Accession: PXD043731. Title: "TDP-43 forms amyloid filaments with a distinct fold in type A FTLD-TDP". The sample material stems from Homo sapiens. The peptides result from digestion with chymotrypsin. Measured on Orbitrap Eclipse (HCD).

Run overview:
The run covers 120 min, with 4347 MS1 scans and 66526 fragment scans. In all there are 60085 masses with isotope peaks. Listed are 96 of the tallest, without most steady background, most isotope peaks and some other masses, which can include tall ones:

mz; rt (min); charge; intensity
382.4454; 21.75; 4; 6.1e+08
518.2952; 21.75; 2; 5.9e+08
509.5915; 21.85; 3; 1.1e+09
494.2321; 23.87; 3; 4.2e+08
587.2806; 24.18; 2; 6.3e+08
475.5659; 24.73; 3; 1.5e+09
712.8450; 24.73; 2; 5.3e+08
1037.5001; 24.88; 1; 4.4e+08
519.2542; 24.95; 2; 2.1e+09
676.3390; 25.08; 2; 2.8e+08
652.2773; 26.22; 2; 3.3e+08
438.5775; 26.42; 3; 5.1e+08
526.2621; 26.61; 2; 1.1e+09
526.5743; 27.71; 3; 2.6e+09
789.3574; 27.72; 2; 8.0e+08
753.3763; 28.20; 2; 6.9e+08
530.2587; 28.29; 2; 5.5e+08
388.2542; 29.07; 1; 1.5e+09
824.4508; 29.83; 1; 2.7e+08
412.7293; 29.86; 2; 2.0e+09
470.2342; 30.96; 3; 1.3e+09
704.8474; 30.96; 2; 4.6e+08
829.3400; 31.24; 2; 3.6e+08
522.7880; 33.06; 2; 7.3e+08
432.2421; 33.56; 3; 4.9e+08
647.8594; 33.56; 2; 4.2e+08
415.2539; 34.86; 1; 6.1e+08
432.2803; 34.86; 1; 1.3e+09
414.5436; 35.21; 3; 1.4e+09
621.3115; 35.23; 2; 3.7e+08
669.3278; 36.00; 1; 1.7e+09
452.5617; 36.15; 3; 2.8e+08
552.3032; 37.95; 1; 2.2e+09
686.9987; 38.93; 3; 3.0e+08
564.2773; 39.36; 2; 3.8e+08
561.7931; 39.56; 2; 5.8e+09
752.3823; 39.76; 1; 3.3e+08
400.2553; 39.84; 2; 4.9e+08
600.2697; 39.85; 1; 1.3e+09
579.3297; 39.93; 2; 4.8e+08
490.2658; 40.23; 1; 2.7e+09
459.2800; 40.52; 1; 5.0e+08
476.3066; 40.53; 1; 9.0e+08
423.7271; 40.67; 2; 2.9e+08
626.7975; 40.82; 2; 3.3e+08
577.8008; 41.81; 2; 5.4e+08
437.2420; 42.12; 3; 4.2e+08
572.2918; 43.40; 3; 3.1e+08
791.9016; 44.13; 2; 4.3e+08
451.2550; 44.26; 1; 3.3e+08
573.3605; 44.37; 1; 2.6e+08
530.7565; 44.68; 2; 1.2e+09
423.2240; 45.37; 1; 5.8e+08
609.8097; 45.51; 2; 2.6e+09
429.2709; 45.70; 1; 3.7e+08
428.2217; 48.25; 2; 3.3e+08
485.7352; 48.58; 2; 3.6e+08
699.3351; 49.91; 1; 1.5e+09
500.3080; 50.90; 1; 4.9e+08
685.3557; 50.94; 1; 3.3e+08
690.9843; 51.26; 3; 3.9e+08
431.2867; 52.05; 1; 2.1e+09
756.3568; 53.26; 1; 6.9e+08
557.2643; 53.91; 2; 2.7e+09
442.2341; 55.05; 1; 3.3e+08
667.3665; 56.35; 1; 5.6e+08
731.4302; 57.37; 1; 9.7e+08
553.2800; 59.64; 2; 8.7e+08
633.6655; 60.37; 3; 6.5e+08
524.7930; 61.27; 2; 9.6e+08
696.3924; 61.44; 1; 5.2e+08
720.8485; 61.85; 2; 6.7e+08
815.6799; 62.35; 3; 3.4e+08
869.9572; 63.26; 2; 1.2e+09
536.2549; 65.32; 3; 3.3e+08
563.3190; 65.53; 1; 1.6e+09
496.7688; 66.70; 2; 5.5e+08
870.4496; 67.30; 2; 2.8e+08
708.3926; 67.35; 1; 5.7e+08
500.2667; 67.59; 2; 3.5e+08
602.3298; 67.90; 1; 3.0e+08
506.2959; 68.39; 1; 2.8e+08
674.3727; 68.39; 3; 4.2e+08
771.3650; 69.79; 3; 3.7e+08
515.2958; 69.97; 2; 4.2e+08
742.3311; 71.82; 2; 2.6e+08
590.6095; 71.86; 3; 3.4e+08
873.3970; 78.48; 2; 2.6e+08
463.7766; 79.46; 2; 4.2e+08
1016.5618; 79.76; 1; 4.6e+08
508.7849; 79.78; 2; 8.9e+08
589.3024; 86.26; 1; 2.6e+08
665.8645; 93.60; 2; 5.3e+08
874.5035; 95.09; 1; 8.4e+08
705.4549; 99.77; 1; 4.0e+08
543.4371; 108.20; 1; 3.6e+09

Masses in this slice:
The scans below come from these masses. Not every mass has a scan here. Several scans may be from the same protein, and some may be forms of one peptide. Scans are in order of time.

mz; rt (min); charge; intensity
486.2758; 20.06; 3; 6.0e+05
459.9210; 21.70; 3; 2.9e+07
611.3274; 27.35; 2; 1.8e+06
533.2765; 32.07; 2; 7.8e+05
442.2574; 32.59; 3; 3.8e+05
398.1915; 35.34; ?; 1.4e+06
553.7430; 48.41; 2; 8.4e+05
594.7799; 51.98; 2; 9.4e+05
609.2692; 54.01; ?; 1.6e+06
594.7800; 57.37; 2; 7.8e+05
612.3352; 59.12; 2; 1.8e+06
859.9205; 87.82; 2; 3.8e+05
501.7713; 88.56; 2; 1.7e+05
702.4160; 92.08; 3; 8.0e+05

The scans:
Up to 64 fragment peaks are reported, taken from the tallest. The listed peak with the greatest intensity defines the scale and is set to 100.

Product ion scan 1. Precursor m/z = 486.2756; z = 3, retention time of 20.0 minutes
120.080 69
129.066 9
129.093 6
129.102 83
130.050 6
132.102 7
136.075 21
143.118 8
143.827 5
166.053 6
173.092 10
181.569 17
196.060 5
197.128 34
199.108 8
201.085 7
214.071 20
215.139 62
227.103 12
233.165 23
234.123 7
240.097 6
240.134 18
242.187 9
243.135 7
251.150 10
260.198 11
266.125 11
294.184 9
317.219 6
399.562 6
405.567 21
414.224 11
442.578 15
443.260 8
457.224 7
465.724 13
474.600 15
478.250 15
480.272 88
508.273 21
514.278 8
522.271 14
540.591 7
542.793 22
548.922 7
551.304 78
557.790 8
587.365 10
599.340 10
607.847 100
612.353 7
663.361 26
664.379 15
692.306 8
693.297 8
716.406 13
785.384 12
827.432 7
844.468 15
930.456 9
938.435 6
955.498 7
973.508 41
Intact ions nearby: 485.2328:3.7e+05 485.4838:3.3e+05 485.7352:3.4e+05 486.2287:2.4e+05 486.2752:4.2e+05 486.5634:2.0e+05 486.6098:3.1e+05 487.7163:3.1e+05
Candidate sequences:
- EILKEQENRKGL (prob. 0.99)
From: Parkinson disease protein 7 (PARK7, Q99497)
Fragment ions:
132.102,y1
317.219,y3
587.365,y5
294.184,y5^2+
716.406,y6
844.468,y7
973.508,y8
551.304,y9^2+
607.847,y10^2+
405.567,y10^3+
664.379,y11^2+
443.260,y11^3+
243.135,b2
663.361,b11^2+
827.432,y7-NH3
414.224,y7-NH3^2+
955.498,y8-H2O
478.250,y8-H2O^2+
542.793,y9-NH3^2+
599.340,y10-NH3^2+
215.139,a2
480.272,prec-H2O^3+
242.187,internal-LK

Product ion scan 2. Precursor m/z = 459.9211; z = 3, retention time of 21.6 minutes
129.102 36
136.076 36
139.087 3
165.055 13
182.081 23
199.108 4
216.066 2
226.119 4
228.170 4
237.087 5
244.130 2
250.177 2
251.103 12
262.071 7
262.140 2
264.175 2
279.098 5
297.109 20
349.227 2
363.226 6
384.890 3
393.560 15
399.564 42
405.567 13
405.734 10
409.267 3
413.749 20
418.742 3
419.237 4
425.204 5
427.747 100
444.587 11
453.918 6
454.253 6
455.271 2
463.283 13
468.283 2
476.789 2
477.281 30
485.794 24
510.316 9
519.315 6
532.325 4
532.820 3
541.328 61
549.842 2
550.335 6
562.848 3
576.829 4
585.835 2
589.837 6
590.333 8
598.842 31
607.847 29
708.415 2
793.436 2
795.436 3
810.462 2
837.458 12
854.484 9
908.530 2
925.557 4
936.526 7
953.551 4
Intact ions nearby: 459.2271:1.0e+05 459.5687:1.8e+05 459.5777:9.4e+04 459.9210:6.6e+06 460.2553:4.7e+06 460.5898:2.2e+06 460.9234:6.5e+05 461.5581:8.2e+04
Candidate sequences:
- RRLTPTEVKDY (prob. 0.99)
From: Proteasome subunit alpha type-2 (PSMA2, P25787)
Fragment ions:
182.081,y1
297.109,y2
425.204,y3
264.175,b4^2+
363.226,b6^2+
854.484,b7
427.747,b7^2+
953.551,b8
477.281,b8^2+
541.328,b9^2+
598.842,b10^2+
279.098,y2-H2O
409.267,b3-NH3
510.316,b4-NH3
708.415,b6-NH3
837.458,b7-NH3
418.742,b7-H2O^2+
419.237,b7-NH3^2+
936.526,b8-NH3
532.325,b9-H2O^2+
532.820,b9-NH3^2+
589.837,b10-H2O^2+
590.333,b10-NH3^2+
925.557,a8
453.918,prec-H2O^3+
199.108,internal-TP
228.170,internal-VK
244.130,internal-KD
136.076,imm Y
454.253,prec-H2O^3+ 13C

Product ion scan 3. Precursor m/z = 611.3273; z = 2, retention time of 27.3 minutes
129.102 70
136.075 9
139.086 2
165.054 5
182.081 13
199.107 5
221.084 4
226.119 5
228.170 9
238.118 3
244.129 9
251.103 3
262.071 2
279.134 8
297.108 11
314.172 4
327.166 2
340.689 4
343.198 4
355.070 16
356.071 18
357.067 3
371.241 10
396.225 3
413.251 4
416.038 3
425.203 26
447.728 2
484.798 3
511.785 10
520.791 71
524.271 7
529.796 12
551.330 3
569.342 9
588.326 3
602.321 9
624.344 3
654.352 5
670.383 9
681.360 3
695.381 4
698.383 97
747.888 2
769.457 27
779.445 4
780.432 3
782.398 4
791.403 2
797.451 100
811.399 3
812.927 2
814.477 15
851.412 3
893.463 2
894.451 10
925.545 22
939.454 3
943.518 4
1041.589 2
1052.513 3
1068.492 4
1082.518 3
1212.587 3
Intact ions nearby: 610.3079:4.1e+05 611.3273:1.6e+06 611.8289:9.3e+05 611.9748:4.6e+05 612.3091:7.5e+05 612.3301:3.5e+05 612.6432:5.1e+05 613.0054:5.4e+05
Relative to scan 2, the neutral mass is about 156.10 Da lighter. Shared peaks include scan 2's y1, y2 and y3. Shifted by that mass, divided by the ion's charge: scan 2's b7 to 698.383 (b6 here), b8 to 797.451 (b7 here), b10^2+ to 520.791 (b9^2+ here).
Candidate sequences:
- RLTPTEVKDY (prob. 0.99)
From: Proteasome subunit alpha type-2 (PSMA2, P25787)
Fragment ions:
182.081,y1
297.108,y2
425.203,y3
524.271,y4
851.412,y7
371.241,b3
569.342,b5
698.383,b6
797.451,b7
925.545,b8
520.791,b9^2+
551.330,b5-H2O
681.360,b6-NH3
340.689,b6-H2O^2+
779.445,b7-H2O
780.432,b7-NH3
511.785,b9-H2O^2+
670.383,a6
769.457,a7
602.321,prec-H2O^2+
199.107,internal-TP
228.170,internal-VK
244.129,internal-KD
343.198,internal-VKD
136.075,imm Y

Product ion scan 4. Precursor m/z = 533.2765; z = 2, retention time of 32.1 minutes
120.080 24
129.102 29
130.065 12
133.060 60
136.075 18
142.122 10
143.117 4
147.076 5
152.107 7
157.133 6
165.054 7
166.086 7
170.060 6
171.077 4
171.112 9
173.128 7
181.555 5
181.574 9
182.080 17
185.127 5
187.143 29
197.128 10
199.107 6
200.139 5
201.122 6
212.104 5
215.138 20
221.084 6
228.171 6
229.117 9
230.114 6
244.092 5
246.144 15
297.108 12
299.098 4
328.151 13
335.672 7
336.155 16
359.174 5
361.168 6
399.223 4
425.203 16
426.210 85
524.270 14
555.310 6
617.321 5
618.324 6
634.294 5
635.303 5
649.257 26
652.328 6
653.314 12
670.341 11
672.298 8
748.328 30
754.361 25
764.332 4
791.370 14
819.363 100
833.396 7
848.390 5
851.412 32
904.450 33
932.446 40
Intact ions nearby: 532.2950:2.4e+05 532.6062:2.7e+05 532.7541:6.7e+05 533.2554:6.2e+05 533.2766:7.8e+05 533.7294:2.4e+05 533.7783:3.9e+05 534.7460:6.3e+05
Relative to scan 3, the neutral mass is about 156.10 Da lighter. Shared peaks include scan 3's y1, y2, y3, y4 and y7. Moved by the same mass: that scan's b3 to 215.138 (b2 here).
Candidate sequences:
- LTPTEVKDY (prob. 0.99)
From: Proteasome subunit alpha type-2 (PSMA2, P25787)
Fragment ions:
182.080,y1
297.108,y2
425.203,y3
524.270,y4
653.314,y5
754.361,y6
851.412,y7
426.210,y7^2+
215.138,b2
635.303,y5-H2O
833.396,y7-H2O
197.128,b2-H2O
187.143,a2
328.151,internal-PTE
555.310,internal-PTEVK
670.341,internal-PTEVKD
136.075,imm Y

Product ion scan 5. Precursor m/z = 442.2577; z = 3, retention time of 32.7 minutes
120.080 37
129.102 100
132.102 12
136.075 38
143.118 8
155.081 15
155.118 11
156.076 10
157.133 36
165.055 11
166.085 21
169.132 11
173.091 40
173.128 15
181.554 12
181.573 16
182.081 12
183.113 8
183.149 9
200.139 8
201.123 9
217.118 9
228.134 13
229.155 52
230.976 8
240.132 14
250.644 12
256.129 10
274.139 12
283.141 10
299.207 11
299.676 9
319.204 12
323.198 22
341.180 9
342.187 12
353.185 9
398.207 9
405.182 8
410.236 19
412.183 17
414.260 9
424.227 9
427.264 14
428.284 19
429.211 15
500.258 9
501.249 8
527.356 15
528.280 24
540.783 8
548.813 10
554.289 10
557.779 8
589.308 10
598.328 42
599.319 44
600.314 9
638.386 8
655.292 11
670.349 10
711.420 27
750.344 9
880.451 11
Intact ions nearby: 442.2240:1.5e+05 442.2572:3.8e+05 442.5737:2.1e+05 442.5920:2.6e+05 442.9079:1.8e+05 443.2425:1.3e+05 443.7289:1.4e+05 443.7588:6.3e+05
Candidate sequences:
- NGKEVAAQVKAPL (prob. 0.99)
From: Parkinson disease protein 7 (PARK7, Q99497)
Fragment ions:
132.102,y1
229.155,y2
428.284,y4
527.356,y5
429.211,b4
528.280,b5
599.319,b6
670.349,b7
548.813,b11^2+
638.386,y6-NH3
283.141,b3-NH3
412.183,b4-NH3
256.129,b5-NH3^2+
880.451,b9-NH3
299.207,internal-VKA
427.264,internal-AQVK

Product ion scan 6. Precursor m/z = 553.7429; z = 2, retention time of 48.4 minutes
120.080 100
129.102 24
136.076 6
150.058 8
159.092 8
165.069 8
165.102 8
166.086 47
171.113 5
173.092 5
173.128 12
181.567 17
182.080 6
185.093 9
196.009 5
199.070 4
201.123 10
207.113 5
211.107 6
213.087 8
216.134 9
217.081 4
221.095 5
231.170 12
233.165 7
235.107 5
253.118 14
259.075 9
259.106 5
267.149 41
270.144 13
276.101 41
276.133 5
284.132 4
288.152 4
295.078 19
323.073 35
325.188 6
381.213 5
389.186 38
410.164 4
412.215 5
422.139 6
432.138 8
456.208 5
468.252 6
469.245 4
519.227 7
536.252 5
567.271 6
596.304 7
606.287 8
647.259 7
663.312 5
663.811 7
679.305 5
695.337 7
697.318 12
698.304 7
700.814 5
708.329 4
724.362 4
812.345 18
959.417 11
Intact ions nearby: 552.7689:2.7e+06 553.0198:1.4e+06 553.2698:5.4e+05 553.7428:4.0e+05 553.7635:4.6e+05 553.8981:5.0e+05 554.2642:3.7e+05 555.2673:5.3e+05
Candidate sequences:
- FFDNDSKSF (prob. 0.99)
From: Voltage-dependent calcium channel subunit alpha-2/delta-1 (CACNA2D1, P54289)
Fragment ions:
166.086,y1
253.118,y2
381.213,y3
468.252,y4
697.318,y6
812.345,y7
959.417,y8
410.164,b3
235.107,y2-H2O
679.305,y6-H2O
267.149,a2
432.138,internal-DNDS
120.080,imm F

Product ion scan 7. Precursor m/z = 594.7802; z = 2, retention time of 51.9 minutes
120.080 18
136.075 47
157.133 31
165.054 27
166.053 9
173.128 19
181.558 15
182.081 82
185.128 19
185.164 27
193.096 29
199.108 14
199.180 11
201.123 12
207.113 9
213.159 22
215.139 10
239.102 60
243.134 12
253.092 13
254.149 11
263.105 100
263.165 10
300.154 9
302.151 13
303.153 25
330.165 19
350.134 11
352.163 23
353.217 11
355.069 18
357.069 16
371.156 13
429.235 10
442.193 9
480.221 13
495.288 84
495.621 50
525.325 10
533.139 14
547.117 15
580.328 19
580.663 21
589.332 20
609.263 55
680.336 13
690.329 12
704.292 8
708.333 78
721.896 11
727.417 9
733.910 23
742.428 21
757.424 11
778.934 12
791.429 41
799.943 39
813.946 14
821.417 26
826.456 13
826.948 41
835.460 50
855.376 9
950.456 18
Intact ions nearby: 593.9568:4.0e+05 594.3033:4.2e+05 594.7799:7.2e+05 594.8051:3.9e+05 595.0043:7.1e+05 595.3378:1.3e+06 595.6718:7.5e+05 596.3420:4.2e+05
Candidate sequences:
- DHVQEVLEGY (prob. 0.99)
Fragment ions:
182.081,y1
239.102,y2
253.092,b2
352.163,b3
480.221,b4
609.263,b5
708.333,b6
821.417,b7
950.456,b8
350.134,y3-H2O
690.329,b6-H2O
680.336,a6
300.154,internal-LEG
136.075,imm Y

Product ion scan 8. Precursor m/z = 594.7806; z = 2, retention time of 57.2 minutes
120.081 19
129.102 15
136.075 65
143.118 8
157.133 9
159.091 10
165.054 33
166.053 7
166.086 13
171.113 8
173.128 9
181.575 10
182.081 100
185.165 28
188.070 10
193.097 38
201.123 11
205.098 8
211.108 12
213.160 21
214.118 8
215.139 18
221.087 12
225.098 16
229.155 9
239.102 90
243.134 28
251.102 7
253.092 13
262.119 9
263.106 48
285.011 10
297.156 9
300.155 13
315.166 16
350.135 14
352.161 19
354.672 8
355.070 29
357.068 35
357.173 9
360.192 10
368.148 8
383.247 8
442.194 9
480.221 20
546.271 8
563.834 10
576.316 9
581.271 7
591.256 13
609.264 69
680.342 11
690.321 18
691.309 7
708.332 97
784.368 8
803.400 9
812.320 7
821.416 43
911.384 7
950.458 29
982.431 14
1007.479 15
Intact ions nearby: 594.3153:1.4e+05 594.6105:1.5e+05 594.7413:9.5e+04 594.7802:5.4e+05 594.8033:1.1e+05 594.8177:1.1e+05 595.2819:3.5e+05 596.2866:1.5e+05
The same precursor as scan 7, but 5 min later. Shared peaks include that scan's b3, b4, b5, b6, b7, b8, y1 and y2.
Candidate sequences:
- DHVQEVLEGY (prob. 0.99)
Fragment ions:
182.081,y1
239.102,y2
368.148,y3
253.092,b2
352.161,b3
480.221,b4
609.264,b5
708.332,b6
354.672,b6^2+
821.416,b7
950.458,b8
1007.479,b9
350.135,y3-H2O
591.256,b5-H2O
690.321,b6-H2O
691.309,b6-NH3
803.400,b7-H2O
225.098,a2
581.271,a5
680.342,a6
185.165,internal-VL-CO
213.160,internal-VL
215.139,internal-LE-CO
243.134,internal-LE
300.155,internal-LEG
136.075,imm Y

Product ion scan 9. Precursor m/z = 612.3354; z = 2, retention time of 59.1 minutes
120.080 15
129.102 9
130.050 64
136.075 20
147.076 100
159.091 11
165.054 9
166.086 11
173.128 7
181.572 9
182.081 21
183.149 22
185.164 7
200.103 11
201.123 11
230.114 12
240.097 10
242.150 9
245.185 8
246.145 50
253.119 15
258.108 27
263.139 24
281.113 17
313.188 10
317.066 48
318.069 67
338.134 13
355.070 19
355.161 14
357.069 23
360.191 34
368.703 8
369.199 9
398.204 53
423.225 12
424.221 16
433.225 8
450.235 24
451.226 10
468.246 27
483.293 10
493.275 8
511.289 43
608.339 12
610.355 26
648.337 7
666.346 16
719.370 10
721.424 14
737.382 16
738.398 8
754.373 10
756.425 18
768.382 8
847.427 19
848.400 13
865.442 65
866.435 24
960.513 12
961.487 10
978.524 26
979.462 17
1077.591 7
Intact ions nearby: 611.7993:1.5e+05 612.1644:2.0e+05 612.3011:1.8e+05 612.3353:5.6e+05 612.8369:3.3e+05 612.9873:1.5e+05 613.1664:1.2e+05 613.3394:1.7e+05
Candidate sequences:
- QEPIPTAQLVQ (prob. 0.99)
From: Proteasome subunit alpha type-2 (PSMA2, P25787)
Fragment ions:
147.076,y1
246.145,y2
756.425,y7
258.108,b2
355.161,b3
468.246,b4
666.346,b6
737.382,b7
865.442,b8
978.524,b9
1077.591,b10
130.050,y1-NH3
240.097,b2-H2O
338.134,b3-NH3
450.235,b4-H2O
648.337,b6-H2O
719.370,b7-H2O
847.427,b8-H2O
960.513,b9-H2O
230.114,a2
200.103,internal-AQ
242.150,internal-QL
313.188,internal-AQL
398.204,internal-PTAQ
511.289,internal-PTAQL
608.339,internal-PIPTAQ
610.355,internal-PTAQLV

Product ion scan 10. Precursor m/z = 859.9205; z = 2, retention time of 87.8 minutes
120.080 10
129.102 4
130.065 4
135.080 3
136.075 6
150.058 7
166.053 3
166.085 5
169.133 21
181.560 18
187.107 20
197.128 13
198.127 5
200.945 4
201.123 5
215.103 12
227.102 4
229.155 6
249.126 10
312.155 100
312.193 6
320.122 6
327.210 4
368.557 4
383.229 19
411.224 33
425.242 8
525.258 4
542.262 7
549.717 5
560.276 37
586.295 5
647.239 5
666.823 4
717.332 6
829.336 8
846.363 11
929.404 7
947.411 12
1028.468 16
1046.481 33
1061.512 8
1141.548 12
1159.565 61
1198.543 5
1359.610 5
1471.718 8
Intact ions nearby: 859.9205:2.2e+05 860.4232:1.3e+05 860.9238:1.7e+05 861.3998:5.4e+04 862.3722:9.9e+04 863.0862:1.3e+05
Candidate sequences:
- AKGAEEMETVIPVDVM (prob. 0.99)
From: Parkinson disease protein 7 (PARK7, Q99497)
Fragment ions:
150.058,y1
249.126,y2
560.276,y5
846.363,b8
947.411,b9
1046.481,b10
1159.565,b11
542.262,y5-H2O
829.336,b8-NH3
929.404,b9-H2O
1028.468,b10-H2O
1141.548,b11-H2O
312.155,internal-PVD
411.224,internal-PVDV
425.242,internal-IPVD

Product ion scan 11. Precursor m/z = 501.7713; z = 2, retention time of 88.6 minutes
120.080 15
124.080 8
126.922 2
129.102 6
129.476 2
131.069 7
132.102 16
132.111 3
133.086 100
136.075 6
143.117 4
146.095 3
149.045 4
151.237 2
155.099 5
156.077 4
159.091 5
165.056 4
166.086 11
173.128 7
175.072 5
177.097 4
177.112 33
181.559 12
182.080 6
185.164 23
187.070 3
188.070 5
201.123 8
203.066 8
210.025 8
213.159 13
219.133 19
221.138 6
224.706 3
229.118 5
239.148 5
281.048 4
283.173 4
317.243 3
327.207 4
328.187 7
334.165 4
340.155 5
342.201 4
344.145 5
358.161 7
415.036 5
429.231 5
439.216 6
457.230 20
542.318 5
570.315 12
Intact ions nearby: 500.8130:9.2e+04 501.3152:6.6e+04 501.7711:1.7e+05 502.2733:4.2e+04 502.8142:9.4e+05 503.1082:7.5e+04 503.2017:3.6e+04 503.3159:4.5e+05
Candidate sequences:
- LVEDLVDSL (prob. 0.99)
From: Reticulon-2 (RTN2, O75298) (or a close relative)
Fragment ions:
132.102,y1
219.133,y2
334.165,y3
213.159,b2
342.201,b3
457.230,b4
570.315,b5
201.123,y2-H2O
439.216,b4-H2O
185.164,a2
429.231,a4
542.318,a5
328.187,internal-DLV
344.145,internal-VED
358.161,internal-EDL

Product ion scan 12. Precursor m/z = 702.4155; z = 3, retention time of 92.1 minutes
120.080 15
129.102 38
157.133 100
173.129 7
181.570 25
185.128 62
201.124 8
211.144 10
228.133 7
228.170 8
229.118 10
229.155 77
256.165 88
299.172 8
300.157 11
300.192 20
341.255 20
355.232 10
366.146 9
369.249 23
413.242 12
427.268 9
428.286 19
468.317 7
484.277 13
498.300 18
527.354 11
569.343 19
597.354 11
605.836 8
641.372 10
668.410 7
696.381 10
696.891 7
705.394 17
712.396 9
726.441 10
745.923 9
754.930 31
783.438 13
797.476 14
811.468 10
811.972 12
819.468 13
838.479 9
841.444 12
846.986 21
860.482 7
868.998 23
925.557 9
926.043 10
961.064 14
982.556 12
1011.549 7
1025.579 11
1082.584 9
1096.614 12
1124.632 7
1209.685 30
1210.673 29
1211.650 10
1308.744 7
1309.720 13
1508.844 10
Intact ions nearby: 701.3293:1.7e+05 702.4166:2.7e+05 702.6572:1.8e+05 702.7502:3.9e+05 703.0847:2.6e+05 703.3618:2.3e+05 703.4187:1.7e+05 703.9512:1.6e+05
Against scan 5, the neutral mass is about 780.47 Da heavier. Shared peaks include that scan's y2, y4 and y5. Moved by the same mass: scan 5's b4 to 1209.685 (b12 here), b5 to 1308.744 (b13 here).
Candidate sequences:
- ALAIVEALNGKEVAAQVKAPL (prob. 0.99)
From: Parkinson disease protein 7 (PARK7, Q99497)
Fragment ions:
229.155,y2
300.192,y3
428.286,y4
527.354,y5
726.441,y7
797.476,y8
1025.579,y10
754.930,y15^2+
819.468,y16^2+
868.998,y17^2+
925.557,y18^2+
961.064,y19^2+
185.128,b2
256.165,b3
369.249,b4
468.317,b5
597.354,b6
668.410,b7
1209.685,b12
1308.744,b13
211.144,y2-H2O
860.482,y17-NH3^2+
157.133,a2
228.170,a3
341.255,a4
201.124,internal-VE-CO
228.133,internal-LN
229.118,internal-VE
299.172,internal-ALN
300.157,internal-VEA
413.242,internal-AIVE
427.268,internal-AQVK

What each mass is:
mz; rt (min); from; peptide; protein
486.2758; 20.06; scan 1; EILKEQENRKGL; PARK7
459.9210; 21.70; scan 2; RRLTPTEVKDY; PSMA2
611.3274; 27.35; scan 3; RLTPTEVKDY; PSMA2
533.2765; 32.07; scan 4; LTPTEVKDY; PSMA2
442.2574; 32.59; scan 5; NGKEVAAQVKAPL; PARK7
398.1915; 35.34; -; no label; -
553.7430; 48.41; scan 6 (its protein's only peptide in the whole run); FFDNDSKSF; CACNA2D1 (rests on one peptide)
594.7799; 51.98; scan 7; DHVQEVLEGY; -
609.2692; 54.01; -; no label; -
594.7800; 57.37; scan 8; DHVQEVLEGY; -
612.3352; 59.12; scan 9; QEPIPTAQLVQ; PSMA2
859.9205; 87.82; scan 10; AKGAEEMETVIPVDVM; PARK7
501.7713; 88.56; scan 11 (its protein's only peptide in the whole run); LVEDLVDSL; RTN2 (or a close relative) (rests on one peptide)
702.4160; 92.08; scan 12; ALAIVEALNGKEVAAQVKAPL; PARK7

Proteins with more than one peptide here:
- Scans 1, 5, 10 and 12: 4 peptides of Parkinson disease protein 7 (PARK7, Q99497). These scans cover residues 11-26, 90-101 and 165-185 of its 189 residues.
- Scans 2, 3, 4 and 9: 4 peptides of Proteasome subunit alpha type-2 (PSMA2, P25787). These scans cover residues 102-112 and 219-229 of its 234 residues.